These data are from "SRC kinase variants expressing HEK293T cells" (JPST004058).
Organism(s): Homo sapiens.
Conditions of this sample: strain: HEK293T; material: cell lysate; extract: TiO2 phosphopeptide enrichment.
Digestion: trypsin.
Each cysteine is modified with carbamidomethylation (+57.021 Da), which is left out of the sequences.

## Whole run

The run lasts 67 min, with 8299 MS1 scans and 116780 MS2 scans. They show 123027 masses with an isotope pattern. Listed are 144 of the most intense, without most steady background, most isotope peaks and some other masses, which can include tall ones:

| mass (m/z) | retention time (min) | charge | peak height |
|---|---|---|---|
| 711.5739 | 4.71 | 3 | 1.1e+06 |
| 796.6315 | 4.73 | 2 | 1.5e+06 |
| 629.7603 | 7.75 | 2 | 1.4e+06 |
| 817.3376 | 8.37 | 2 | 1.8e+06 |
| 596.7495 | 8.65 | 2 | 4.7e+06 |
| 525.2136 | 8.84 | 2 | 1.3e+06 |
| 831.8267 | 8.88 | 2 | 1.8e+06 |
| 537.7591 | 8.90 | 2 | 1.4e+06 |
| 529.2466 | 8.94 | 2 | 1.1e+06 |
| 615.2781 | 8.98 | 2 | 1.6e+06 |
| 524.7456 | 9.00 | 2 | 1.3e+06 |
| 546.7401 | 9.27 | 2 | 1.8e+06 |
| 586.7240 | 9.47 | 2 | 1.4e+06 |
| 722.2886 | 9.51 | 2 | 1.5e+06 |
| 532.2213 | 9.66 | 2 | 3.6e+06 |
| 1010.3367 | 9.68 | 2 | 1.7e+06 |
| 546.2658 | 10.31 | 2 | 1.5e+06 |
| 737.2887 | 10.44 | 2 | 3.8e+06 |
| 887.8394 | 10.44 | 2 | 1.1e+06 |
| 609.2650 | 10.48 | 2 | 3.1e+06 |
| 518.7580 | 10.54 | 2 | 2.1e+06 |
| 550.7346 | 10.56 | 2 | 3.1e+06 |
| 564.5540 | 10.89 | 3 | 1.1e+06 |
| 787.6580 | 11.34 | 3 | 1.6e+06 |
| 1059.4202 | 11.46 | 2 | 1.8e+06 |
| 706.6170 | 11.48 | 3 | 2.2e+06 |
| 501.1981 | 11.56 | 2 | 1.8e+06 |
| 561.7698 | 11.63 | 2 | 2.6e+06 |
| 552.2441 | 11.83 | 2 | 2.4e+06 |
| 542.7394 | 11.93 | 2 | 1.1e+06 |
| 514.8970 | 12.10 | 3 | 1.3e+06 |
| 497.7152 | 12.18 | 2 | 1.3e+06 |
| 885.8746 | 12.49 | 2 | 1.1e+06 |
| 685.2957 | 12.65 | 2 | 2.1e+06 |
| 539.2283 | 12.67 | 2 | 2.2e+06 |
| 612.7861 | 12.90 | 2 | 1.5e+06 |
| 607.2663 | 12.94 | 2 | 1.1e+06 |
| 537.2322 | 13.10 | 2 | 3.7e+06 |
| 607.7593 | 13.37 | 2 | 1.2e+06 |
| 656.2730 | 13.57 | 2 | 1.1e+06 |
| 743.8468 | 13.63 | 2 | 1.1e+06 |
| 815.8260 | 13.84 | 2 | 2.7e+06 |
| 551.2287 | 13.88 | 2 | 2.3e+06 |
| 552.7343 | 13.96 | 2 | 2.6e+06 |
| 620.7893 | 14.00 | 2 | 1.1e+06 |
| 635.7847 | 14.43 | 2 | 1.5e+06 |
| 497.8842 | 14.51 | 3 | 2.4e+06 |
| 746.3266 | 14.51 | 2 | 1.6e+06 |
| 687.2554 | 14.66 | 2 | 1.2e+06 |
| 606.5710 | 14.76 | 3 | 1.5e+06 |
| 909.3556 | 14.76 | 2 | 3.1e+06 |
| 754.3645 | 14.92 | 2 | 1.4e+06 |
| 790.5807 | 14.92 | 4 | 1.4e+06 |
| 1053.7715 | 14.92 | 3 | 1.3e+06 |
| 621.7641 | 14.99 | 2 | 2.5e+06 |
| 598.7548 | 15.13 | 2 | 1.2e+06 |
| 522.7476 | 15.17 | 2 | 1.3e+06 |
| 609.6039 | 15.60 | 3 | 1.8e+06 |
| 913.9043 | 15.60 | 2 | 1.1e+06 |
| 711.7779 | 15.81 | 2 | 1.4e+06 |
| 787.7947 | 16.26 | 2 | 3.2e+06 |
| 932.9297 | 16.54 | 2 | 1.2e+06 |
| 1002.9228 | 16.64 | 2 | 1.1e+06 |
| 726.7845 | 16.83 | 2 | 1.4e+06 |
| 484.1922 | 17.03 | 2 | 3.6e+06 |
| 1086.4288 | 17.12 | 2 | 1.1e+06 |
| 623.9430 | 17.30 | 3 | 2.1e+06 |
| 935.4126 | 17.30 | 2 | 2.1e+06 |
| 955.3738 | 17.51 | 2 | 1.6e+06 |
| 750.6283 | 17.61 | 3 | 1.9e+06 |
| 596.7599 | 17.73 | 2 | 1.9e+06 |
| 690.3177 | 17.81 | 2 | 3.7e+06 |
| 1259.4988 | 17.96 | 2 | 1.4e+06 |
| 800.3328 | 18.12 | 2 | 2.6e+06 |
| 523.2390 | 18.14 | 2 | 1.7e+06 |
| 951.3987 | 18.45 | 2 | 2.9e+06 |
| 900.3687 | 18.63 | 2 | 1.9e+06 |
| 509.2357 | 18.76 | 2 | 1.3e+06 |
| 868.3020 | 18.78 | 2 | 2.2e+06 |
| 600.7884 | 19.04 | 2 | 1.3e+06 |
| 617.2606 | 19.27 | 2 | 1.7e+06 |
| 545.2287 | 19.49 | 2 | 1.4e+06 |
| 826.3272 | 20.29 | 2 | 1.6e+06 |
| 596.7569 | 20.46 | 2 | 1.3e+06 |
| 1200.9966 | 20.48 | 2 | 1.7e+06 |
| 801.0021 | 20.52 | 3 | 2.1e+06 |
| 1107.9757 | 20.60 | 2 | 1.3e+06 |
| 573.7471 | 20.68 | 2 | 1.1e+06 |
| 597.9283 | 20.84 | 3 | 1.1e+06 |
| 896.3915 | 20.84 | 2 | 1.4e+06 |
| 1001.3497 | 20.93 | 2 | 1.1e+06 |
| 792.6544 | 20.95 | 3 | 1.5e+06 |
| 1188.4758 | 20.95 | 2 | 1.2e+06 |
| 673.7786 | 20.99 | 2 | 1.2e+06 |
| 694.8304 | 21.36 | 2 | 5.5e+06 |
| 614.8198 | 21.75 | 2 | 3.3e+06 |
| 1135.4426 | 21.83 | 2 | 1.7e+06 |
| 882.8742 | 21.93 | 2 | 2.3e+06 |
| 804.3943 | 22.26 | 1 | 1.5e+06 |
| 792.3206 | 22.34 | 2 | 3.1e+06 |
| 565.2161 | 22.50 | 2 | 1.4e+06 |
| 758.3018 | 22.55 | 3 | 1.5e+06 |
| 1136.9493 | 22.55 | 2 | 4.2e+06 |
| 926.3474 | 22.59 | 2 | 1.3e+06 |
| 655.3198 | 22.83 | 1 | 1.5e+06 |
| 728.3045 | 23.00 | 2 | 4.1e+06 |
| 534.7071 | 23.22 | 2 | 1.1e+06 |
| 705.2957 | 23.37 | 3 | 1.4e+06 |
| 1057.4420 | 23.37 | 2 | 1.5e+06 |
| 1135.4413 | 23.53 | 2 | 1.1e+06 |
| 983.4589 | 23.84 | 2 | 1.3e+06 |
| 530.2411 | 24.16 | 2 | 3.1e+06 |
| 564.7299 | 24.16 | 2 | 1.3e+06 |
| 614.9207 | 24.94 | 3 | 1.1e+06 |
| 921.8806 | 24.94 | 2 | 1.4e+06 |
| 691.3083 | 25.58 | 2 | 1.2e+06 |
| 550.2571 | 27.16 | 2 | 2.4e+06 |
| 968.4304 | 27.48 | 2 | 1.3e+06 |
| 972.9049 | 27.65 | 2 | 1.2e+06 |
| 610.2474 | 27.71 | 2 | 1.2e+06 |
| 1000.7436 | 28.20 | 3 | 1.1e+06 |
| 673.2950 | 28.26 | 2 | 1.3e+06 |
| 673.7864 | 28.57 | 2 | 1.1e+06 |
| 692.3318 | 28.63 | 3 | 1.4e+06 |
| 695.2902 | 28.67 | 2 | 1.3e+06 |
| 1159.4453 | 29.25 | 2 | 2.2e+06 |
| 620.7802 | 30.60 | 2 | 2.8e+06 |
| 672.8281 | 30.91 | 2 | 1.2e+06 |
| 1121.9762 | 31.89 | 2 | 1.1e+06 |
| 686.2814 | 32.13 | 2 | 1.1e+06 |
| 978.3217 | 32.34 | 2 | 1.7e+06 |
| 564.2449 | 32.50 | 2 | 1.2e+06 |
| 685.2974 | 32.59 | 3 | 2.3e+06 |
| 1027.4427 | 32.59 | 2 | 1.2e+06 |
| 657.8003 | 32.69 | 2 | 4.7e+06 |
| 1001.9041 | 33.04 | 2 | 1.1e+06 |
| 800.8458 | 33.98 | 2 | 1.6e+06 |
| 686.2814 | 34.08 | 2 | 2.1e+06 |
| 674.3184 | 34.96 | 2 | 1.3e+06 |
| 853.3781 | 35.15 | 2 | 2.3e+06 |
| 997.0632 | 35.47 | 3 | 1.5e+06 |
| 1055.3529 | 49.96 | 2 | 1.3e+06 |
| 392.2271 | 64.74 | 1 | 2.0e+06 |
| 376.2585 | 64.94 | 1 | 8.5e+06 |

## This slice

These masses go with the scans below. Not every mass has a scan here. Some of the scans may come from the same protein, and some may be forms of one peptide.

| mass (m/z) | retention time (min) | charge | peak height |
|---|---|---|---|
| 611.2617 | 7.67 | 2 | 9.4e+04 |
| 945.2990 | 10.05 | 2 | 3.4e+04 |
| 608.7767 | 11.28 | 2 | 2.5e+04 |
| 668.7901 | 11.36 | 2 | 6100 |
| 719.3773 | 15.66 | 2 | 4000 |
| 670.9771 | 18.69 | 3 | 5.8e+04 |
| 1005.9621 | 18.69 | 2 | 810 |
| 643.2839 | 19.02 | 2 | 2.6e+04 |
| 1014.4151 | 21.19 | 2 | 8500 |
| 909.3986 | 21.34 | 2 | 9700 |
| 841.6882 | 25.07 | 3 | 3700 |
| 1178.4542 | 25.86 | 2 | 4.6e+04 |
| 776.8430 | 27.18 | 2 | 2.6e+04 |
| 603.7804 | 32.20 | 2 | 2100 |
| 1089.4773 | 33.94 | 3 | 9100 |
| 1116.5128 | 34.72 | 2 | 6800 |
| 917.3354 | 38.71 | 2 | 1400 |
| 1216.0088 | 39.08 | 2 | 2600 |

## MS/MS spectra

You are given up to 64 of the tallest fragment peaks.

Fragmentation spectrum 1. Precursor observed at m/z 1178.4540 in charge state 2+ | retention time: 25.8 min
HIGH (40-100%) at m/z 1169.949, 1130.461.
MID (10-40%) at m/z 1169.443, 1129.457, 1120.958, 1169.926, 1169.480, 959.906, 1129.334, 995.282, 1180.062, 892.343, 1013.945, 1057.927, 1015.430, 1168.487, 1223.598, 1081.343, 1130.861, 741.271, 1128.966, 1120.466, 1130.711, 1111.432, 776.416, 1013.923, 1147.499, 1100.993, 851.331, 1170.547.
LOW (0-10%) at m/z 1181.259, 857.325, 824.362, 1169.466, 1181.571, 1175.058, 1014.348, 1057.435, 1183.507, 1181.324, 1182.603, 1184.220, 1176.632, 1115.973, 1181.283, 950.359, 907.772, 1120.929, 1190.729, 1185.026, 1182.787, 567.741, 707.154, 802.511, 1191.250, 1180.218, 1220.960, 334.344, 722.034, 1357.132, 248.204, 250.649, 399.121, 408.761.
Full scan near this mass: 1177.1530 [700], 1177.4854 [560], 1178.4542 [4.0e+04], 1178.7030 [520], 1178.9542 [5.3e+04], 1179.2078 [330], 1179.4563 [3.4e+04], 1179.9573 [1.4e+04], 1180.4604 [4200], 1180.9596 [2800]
Sequence: EDTEEHHLRDY[Phospho]FEQY[Phospho]GK [tentative, 60%]
Labelled peaks: b(6) at 741.271 | y(6) at 851.331 | precursor-98(2+) at 1129.457 | b(9) at 1147.499 | precursor-18(2+) at 1169.443 | precursor-17(2+) at 1169.949

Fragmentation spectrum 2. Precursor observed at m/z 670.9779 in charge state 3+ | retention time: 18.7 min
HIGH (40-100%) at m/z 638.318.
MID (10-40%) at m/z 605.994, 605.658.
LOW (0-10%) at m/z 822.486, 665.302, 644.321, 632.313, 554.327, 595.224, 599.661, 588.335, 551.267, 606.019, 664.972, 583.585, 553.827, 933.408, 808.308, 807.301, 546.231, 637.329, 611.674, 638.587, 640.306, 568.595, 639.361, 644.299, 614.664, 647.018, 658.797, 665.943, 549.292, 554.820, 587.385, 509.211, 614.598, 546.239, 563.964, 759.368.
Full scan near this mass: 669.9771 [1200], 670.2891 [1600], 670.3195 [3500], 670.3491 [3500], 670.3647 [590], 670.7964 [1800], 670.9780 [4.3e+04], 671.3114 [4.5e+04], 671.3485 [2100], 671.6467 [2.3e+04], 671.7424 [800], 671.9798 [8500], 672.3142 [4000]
Sequence: AVS[Phospho]REDS[Phospho]QRPGAHLTVK [good, 90%]
Labelled peaks: b(9)-98(2+) at 546.239 | y(10)(2+) at 553.827 | y(11)-98(2+) at 588.335 | b(9)(2+) at 595.224 | y(11)(2+) at 637.329 | precursor-98(3+) at 638.318 | b(6)-98 at 640.306 | b(12)-98(2+) at 658.797 | precursor-18(3+) at 664.972 | precursor-17(3+) at 665.302 | y(13)(2+) at 759.368 | b(7)-98 at 807.301 | b(7)-98 13C at 808.308 | y(8) at 822.486

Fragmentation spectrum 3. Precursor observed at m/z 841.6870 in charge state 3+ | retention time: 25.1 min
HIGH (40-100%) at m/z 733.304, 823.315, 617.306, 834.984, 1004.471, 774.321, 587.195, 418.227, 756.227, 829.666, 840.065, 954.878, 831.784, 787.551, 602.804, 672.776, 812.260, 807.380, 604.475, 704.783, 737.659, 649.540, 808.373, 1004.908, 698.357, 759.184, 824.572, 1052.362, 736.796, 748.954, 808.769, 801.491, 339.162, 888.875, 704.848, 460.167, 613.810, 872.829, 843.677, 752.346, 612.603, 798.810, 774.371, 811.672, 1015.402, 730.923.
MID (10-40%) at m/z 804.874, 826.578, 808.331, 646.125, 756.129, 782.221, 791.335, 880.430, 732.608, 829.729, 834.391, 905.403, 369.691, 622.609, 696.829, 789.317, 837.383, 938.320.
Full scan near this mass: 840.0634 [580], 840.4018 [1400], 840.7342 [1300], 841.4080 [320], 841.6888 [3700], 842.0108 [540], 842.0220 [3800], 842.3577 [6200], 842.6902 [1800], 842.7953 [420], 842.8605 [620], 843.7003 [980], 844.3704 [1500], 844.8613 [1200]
Sequence: TREEECHFY[Phospho]AGGQVYPGEASR [speculative, 35%]; alternatively T[Phospho]REEECHFYAGGQVYPGEASR [speculative, 20%]; alternatively LCTPGRCCVSTGLTDLDYSCST [speculative, 10%]
Labelled peaks (best match): y(14)(2+) at 791.335 | b(13)(2+) at 823.315 | b(14)(2+) at 872.829

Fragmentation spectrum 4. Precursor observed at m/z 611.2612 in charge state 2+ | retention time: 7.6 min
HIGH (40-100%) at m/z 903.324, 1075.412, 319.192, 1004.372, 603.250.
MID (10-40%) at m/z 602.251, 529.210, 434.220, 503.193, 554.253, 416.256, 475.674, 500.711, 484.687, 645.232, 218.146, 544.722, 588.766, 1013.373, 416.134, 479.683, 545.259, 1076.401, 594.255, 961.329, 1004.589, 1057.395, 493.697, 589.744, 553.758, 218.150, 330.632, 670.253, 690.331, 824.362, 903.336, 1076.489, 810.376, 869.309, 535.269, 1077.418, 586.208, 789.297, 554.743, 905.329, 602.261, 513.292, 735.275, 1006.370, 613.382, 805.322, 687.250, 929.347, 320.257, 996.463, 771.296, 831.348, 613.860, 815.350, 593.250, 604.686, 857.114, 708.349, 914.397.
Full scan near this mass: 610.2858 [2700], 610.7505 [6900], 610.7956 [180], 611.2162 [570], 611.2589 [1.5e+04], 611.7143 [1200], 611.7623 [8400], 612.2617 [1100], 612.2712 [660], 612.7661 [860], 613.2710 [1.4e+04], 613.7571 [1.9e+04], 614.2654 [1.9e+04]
Sequence: DRY[Phospho]ATTDTAK [firm, 99%]
Labelled peaks: y(2) at 218.150 | y(3) at 319.192 | y(4) at 434.220 | b(9)-18(2+) at 529.210 | y(5) at 535.269 | y(9)(2+) at 553.758 | b(4) at 586.208 | precursor-18(2+) at 602.251 | b(5) at 687.250 | y(7)-17 at 690.331 | b(7) at 903.324 | b(8) at 1004.372 | b(9)-18 at 1057.395 | b(9) at 1075.412

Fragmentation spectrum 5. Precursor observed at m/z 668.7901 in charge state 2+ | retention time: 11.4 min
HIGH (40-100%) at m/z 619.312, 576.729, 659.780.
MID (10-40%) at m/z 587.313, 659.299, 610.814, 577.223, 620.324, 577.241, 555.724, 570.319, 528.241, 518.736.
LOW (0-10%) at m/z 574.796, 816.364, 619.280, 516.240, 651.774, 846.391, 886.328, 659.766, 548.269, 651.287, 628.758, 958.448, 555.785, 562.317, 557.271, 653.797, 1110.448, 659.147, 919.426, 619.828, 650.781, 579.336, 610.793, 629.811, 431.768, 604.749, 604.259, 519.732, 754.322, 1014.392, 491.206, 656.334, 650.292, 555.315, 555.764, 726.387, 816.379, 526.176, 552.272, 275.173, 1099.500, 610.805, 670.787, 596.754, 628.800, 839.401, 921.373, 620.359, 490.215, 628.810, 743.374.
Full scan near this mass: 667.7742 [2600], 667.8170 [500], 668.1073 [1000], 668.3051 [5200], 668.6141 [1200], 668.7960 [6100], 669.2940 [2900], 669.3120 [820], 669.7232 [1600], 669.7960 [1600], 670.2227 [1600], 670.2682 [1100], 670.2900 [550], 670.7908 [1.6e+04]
Sequence: ALHTCS[Phospho]PTNQK [good, 85%]; alternatively ALHT[Phospho]CSPTNQK [speculative, 10%]
Localization is not certain.
Labelled peaks (best match): y(2) at 275.173 | y(9)(2+) at 576.729 | y(5) at 587.313 | y(6)-98 at 656.334 | precursor-18(2+) at 659.780 | y(6) at 754.322 | y(7)-98 at 816.364

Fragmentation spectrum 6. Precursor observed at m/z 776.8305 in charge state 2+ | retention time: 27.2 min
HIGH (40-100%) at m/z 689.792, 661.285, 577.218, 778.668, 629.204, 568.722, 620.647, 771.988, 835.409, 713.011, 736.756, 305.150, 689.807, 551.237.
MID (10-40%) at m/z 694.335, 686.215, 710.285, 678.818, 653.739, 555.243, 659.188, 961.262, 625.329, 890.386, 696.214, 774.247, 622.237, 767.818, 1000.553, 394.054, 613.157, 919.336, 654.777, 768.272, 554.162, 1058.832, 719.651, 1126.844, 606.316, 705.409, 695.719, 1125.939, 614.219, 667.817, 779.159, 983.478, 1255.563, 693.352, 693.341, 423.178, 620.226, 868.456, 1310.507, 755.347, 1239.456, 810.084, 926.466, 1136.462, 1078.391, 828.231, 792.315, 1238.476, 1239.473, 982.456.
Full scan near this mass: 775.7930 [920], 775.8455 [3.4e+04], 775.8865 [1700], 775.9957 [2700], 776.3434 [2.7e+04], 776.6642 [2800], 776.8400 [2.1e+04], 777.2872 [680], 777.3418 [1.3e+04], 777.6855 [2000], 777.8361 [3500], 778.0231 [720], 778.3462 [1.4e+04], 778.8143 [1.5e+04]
Sequence: SSGPY[Phospho]GGGGQYFAKP [speculative, 30%]
Labelled peaks: b(5)-18 at 554.162 | y(5) at 625.329 | b(6) at 629.204 | y(12)(2+) at 661.285 | b(7) at 686.215 | y(13)(2+) at 689.792 | b(14)-18(2+) at 710.285 | precursor-18(2+) at 767.818 | b(12) at 1238.476 | b(12) 13C at 1239.473

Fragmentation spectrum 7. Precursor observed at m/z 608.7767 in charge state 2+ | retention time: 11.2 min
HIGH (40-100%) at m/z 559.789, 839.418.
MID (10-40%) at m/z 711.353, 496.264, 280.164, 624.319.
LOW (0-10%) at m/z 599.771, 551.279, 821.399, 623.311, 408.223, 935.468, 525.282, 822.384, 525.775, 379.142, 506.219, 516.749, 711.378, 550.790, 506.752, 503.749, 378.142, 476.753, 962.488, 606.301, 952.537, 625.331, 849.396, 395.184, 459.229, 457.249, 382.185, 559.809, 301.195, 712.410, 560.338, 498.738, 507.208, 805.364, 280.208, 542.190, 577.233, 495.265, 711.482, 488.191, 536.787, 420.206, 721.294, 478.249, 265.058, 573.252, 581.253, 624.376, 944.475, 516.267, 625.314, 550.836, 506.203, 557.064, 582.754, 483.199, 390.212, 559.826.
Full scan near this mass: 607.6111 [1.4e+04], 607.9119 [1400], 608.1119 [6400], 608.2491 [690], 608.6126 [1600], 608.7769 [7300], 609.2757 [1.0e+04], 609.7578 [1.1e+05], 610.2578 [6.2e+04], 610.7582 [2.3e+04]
Sequence: S[Phospho]PLQSQPHSR [firm, 99%]
Labelled peaks: b(2) at 265.058 | b(3)-98 at 280.164 | b(3) at 378.142 | y(3)-17 at 382.185 | b(4)-98 at 408.223 | y(7)(2+) at 420.206 | y(8)(2+) at 476.753 | y(4)-18 at 478.249 | b(4)-18 at 488.191 | b(5)-98 at 495.265 | y(4) at 496.264 | b(4) at 506.203 | y(9)-18(2+) at 516.267 | y(9)(2+) at 525.282 | precursor-98(2+) at 559.789 | precursor-18(2+) at 599.771 | y(5)-18 at 606.301 | b(6)-98 at 623.311 | y(5) at 624.319 | y(6) at 711.353 | b(6) at 721.294 | y(7)-18 at 821.399 | y(7)-17 at 822.384 | y(7) at 839.418 | y(8)-17 at 935.468 | b(9)-98 at 944.475

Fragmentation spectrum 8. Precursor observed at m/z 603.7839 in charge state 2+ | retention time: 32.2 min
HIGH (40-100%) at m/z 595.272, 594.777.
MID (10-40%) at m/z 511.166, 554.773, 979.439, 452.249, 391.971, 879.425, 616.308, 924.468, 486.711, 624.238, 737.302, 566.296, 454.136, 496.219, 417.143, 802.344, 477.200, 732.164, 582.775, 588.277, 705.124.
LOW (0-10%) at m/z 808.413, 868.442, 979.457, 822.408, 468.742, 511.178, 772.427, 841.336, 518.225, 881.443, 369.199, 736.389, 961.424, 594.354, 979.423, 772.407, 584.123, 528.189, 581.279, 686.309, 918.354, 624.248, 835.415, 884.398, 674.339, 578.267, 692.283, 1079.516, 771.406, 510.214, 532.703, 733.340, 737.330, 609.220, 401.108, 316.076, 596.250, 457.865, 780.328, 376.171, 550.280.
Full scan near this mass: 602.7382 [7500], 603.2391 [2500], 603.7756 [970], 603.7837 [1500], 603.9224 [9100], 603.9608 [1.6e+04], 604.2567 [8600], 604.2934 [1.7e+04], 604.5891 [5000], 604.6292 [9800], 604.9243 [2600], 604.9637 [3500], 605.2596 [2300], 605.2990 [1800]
Sequence: QVY[Phospho]GLNFASK [firm, 99%]
Labelled peaks: y(4) at 452.249 | b(3)-17 at 454.136 | b(4)-17 at 511.166 | b(4) at 528.189 | y(5) at 566.296 | precursor-18(2+) at 594.777 | precursor-17(2+) at 595.272 | b(5)-17 at 624.238 | y(7) at 736.389 | b(6)-18 at 737.302 | y(8)-18 at 961.424 | y(8) at 979.423

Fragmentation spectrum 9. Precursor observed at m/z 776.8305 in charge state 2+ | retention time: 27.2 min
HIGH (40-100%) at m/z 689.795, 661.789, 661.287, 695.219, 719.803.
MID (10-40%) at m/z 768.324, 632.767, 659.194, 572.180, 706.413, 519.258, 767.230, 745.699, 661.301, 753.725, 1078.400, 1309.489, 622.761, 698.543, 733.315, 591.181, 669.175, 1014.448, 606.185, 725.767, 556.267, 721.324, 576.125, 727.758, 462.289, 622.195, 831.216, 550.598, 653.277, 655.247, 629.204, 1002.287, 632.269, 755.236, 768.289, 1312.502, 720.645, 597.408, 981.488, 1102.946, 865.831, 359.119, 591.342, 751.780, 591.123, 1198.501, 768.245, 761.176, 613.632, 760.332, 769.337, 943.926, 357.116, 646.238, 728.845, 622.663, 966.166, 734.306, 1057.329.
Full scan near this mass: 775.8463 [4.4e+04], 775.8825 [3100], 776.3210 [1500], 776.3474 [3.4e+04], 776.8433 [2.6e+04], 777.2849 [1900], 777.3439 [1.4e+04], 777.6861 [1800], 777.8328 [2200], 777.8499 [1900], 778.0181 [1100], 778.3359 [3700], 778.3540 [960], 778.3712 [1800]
Sequence: SSGPY[Phospho]GGGGQYFAKP [fair, 75%]
Labelled peaks: b(5) at 572.180 | b(6) at 629.204 | y(12)(2+) at 661.287 | y(12)(2+) 13C at 661.789 | y(13)(2+) at 689.795 | y(14)(2+) at 733.315 | precursor-17(2+) at 768.324 | y(10) at 981.488 | b(13) at 1309.489

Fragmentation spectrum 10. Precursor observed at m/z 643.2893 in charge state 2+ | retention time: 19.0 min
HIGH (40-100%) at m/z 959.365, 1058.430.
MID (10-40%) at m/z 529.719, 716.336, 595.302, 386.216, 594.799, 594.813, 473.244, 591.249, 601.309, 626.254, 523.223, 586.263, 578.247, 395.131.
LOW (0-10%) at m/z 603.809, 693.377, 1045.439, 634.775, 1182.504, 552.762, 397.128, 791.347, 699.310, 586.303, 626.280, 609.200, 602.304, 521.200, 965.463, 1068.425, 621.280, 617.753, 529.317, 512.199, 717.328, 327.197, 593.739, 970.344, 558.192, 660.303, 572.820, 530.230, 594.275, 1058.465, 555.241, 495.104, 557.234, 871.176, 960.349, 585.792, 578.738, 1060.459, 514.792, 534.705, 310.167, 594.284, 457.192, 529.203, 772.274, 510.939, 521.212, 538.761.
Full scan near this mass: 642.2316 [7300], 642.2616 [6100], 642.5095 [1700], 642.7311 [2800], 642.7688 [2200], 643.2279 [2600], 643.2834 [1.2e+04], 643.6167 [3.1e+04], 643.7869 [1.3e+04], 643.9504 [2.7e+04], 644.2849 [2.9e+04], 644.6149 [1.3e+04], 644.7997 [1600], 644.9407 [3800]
Sequence: NLVY[Phospho]DQSPNR [good, 90%]
Labelled peaks: b(3) at 327.197 | y(3) at 386.216 | y(4) at 473.244 | y(8)-17(2+) at 521.200 | y(8)(2+) at 529.719 | y(9)(2+) at 586.263 | y(5) at 601.309 | precursor-17(2+) at 634.775 | y(6)-17 at 699.310 | y(6) at 716.336 | y(7) at 959.365 | y(8) at 1058.430

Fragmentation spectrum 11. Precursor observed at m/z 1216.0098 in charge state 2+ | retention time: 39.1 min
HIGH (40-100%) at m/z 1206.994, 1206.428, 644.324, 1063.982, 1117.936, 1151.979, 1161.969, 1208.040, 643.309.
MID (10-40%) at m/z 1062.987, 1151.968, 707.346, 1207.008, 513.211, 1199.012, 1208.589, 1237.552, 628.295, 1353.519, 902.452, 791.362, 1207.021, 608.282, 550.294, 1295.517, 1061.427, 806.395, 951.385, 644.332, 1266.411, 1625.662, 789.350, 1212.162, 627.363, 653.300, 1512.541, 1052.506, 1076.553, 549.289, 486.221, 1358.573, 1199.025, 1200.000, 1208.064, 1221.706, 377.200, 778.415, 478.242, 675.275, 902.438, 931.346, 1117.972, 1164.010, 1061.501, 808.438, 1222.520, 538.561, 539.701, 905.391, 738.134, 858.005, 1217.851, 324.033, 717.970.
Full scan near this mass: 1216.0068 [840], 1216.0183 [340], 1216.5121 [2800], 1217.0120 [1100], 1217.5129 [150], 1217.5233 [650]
Sequence: QWNTLYLCGTDEY[Phospho]GTATETK [good, 95%]
Labelled peaks: y(3) at 377.200 | y(4) at 478.242 | b(4)-17 at 513.211 | y(5) at 549.289 | b(5) at 643.309 | y(7) at 707.346 | b(6)-17 at 789.350 | b(6) at 806.395 | b(7)-17 at 902.438 | y(16)(2+) at 951.385 | y(9)-18 at 1061.427 | b(8)-18 at 1061.501 | y(19)(2+) at 1151.979 | precursor-18(2+) at 1207.008 | b(10) at 1237.552 | y(11) at 1295.517 | y(13) at 1512.541 | y(14) at 1625.662

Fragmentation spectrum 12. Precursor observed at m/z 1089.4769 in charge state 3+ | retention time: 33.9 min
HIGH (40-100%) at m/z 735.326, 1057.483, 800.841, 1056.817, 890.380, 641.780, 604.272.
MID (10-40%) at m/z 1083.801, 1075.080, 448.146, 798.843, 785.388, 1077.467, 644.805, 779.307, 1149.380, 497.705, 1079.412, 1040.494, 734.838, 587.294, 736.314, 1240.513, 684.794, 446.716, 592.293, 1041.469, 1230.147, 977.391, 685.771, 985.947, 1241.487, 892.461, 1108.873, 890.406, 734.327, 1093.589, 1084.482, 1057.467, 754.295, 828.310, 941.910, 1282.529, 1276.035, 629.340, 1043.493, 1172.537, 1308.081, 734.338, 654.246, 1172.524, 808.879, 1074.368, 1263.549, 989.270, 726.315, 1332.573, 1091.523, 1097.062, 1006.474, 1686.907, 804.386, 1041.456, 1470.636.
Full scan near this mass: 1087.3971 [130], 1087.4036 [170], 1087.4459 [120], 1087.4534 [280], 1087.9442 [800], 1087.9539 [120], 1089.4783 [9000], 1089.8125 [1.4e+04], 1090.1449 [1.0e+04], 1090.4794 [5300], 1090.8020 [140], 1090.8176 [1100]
Sequence: no peptide assigned

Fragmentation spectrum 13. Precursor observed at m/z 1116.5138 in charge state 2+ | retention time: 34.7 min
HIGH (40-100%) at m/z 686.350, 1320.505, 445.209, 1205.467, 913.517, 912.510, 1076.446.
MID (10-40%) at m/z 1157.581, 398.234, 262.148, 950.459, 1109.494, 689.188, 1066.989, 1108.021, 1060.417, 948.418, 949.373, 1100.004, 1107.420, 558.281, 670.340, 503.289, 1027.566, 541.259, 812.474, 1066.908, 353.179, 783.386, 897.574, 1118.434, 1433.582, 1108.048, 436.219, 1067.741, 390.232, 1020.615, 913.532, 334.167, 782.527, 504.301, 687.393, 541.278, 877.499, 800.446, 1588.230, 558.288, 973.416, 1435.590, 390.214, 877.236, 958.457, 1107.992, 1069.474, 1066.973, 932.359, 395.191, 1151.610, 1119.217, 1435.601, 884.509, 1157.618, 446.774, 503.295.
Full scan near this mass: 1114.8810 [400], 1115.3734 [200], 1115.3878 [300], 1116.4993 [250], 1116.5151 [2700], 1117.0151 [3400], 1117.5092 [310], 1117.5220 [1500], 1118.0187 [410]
Sequence: TSQQLQLIDEQDSY[Phospho]IQSR [firm, 98%]
Labelled peaks: y(2) at 262.148 | y(3) at 390.214 | b(4) at 445.209 | y(4) at 503.295 | b(5)-17 at 541.259 | b(5) at 558.288 | b(6) at 686.350 | b(8) at 912.510 | b(8) 13C at 913.517 | y(15)(2+) at 958.457 | y(8) at 1076.446 | precursor-17(2+) at 1107.992 | y(9) at 1205.467 | y(10) at 1320.505 | y(11) at 1433.582

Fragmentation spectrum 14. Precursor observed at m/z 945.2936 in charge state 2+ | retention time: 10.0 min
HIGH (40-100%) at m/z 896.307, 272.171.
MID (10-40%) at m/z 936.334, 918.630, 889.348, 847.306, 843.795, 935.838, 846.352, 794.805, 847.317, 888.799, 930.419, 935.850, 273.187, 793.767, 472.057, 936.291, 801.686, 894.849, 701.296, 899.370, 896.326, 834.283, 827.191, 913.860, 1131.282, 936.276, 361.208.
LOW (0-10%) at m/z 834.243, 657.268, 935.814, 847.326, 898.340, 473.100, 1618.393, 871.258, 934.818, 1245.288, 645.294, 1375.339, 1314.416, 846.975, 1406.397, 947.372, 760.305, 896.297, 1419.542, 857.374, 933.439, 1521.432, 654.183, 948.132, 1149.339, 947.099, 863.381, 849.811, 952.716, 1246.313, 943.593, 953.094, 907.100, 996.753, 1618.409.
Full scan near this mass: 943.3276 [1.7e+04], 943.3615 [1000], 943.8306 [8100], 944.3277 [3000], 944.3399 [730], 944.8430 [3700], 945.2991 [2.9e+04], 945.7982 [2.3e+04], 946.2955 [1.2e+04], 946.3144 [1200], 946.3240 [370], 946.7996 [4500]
Sequence: HS[Phospho]S[Phospho]PHQS[Phospho]EDEEDPR [tentative, 45%]
Labelled peaks: y(2) at 272.171 | b(3) at 472.057 | y(5) at 645.294 | y(6) at 760.305 | b(6) at 834.243 | y(7) at 889.348 | precursor-98(2+) at 896.307 | precursor-18(2+) at 936.291 | b(9) at 1245.288 | b(12) at 1618.409

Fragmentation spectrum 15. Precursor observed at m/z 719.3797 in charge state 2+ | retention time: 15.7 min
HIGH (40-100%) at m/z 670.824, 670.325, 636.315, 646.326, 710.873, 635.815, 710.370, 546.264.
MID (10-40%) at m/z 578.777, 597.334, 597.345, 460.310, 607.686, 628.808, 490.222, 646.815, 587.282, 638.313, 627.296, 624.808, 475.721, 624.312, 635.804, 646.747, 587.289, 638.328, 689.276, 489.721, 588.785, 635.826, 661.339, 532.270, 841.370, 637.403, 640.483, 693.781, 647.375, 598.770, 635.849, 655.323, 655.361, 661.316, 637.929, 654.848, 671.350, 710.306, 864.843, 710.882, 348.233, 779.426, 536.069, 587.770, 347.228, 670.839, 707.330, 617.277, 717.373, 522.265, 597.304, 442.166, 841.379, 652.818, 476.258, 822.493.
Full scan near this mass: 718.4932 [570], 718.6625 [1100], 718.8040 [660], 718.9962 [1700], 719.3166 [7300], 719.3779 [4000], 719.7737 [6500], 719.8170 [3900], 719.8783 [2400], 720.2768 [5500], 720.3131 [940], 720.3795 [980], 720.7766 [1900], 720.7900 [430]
Sequence: EDSQRPGAHLTVK [good, 95%]
Labelled peaks: y(3) at 347.228 | y(4) at 460.310 | int. PGAHL at 476.258 | b(9)(2+) at 489.721 | b(9)(2+) 13C at 490.222 | b(10)(2+) at 546.264 | y(11)(2+) at 597.345 | b(12)(2+) at 646.326 | y(12)(2+) at 654.848 | precursor-18(2+) at 710.370 | precursor-17(2+) at 710.873 | y(8) at 822.493 | b(8) at 841.379

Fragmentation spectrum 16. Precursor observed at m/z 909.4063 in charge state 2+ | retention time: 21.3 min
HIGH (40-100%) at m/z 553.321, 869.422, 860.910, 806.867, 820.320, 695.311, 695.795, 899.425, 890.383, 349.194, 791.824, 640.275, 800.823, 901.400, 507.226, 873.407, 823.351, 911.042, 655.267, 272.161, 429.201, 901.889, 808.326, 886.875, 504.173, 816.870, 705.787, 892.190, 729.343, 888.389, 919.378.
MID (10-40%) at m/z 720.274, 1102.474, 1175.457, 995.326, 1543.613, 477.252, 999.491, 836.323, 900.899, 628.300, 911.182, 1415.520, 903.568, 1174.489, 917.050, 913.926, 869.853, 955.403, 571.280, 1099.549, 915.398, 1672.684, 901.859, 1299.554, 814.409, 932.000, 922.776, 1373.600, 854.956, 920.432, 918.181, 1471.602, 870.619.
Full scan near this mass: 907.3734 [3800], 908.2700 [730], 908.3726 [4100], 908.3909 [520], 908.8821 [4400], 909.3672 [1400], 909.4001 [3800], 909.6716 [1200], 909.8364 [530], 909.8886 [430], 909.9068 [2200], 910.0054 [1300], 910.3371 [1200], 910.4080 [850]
Sequence: ADLEAQRDVTY[Phospho]EEAK [firm, 99%]
Labelled peaks: a(3) at 272.161 | b(4) at 429.201 | b(6) at 628.300 | y(11)(2+) at 695.311 | b(13)-18(2+) at 791.824 | b(13)(2+) at 800.823 | y(6) at 820.320 | b(8) at 899.425 | precursor-17(2+) at 900.899 | precursor-17(2+) 13C at 901.400 | y(7) at 919.378 | b(10) at 1099.549 | b(12) at 1471.602

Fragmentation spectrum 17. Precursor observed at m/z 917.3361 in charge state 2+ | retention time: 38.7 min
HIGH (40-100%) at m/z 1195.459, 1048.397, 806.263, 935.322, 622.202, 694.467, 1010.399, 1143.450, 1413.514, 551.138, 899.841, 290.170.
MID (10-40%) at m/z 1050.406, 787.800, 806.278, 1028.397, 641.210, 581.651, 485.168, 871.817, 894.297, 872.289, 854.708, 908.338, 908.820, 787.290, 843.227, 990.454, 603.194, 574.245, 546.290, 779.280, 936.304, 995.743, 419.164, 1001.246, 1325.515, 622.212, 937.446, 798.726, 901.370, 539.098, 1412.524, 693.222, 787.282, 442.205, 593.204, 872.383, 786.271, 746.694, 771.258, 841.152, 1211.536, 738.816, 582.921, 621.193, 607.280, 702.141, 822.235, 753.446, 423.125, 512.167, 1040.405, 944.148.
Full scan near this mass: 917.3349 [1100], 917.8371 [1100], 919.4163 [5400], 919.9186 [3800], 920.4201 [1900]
Sequence: DFCSEFLENCY[Phospho]NR [good, 90%]
Labelled peaks: b(3) at 423.125 | b(5)-18 at 621.193 | b(6) at 786.271 | y(5) at 806.263 | precursor-18(2+) at 908.338 | precursor-17(2+) at 908.820 | y(6) at 935.322 | b(8)-18 at 1010.399 | b(8) at 1028.397 | y(7) at 1048.397 | y(8) at 1195.459

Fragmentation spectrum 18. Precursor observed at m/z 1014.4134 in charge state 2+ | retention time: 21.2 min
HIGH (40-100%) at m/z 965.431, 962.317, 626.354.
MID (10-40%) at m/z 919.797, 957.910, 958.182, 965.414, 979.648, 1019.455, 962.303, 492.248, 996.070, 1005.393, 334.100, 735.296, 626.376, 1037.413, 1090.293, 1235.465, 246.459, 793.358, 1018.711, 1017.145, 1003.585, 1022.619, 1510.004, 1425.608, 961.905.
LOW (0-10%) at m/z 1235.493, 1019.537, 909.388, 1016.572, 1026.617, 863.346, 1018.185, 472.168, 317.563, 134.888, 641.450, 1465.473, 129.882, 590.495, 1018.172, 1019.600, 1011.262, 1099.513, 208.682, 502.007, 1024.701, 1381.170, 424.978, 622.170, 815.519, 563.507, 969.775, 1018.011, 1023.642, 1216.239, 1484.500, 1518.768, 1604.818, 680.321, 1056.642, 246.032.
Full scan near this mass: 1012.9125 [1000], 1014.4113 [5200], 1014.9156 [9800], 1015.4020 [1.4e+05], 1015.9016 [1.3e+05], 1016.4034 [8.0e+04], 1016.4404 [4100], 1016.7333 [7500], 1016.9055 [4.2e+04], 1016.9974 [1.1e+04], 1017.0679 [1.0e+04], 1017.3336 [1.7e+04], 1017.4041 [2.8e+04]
Sequence: RQLLDS[Phospho]DEEQEEDEGR [tentative, 60%]
Labelled peaks: b(5) at 626.354 | b(6) at 793.358 | precursor-98(2+) at 965.431 | precursor-18(2+) at 1005.393 | b(8) at 1037.413 | y(10) at 1235.465

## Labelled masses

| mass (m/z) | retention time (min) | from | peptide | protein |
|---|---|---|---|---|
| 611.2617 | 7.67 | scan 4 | DRY[Phospho]ATTDTAK | CWF19L2 |
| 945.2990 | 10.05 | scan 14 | HS[Phospho]S[Phospho]PHQS[Phospho]EDEEDPR (only a guess) | GYS1, if the peptide is right |
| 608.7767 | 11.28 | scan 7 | S[Phospho]PLQSQPHSR | EVL |
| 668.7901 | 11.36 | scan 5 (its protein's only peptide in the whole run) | ALHTCS[Phospho]PTNQK (site uncertain) | KCNQ5 (rests on one peptide) |
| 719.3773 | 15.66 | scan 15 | EDSQRPGAHLTVK | HNRNPA1 (or a close relative) |
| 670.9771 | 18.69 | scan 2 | AVS[Phospho]REDS[Phospho]QRPGAHLTVK | HNRNPA1 (or a close relative) |
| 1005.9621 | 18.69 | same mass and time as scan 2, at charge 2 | AVS[Phospho]REDS[Phospho]QRPGAHLTVK | HNRNPA1 (or a close relative) |
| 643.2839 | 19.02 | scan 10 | NLVY[Phospho]DQSPNR | NDE1 |
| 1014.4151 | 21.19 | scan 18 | RQLLDS[Phospho]DEEQEEDEGR (uncertain) | TIMELESS, if the peptide is right |
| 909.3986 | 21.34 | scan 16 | ADLEAQRDVTY[Phospho]EEAK | RAB14 |
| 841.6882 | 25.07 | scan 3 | TREEECHFY[Phospho]AGGQVYPGEASR (only a guess) | PRDX4, if the peptide is right |
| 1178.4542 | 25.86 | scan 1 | EDTEEHHLRDY[Phospho]FEQY[Phospho]GK (uncertain) | HNRNPA1 (or a close relative), if the peptide is right |
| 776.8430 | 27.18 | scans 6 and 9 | SSGPY[Phospho]GGGGQYFAKP (uncertain) | HNRNPA1 (or a close relative), if the peptide is right |
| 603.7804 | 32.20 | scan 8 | QVY[Phospho]GLNFASK | EVL |
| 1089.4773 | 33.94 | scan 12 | unassigned | - |
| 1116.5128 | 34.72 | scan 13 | TSQQLQLIDEQDSY[Phospho]IQSR | STX5 |
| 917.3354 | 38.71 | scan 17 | DFCSEFLENCY[Phospho]NR | TIMELESS |
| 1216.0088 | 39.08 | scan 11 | QWNTLYLCGTDEY[Phospho]GTATETK | MARS1 |

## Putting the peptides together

- Scans 2 and 15: 2 peptides of Heterogeneous nuclear ribonucleoprotein A1 (HNRNPA1, P09651). These scans cover residues 89-105 of its 372 residues. Each could also come from a close relative. Scans 1, 6 and 9 may belong here too.
- Scans 7 and 8: 2 peptides of Ena/VASP-like protein (EVL, Q9UI08). These scans cover residues 86-95 and 354-363 of its 416 residues.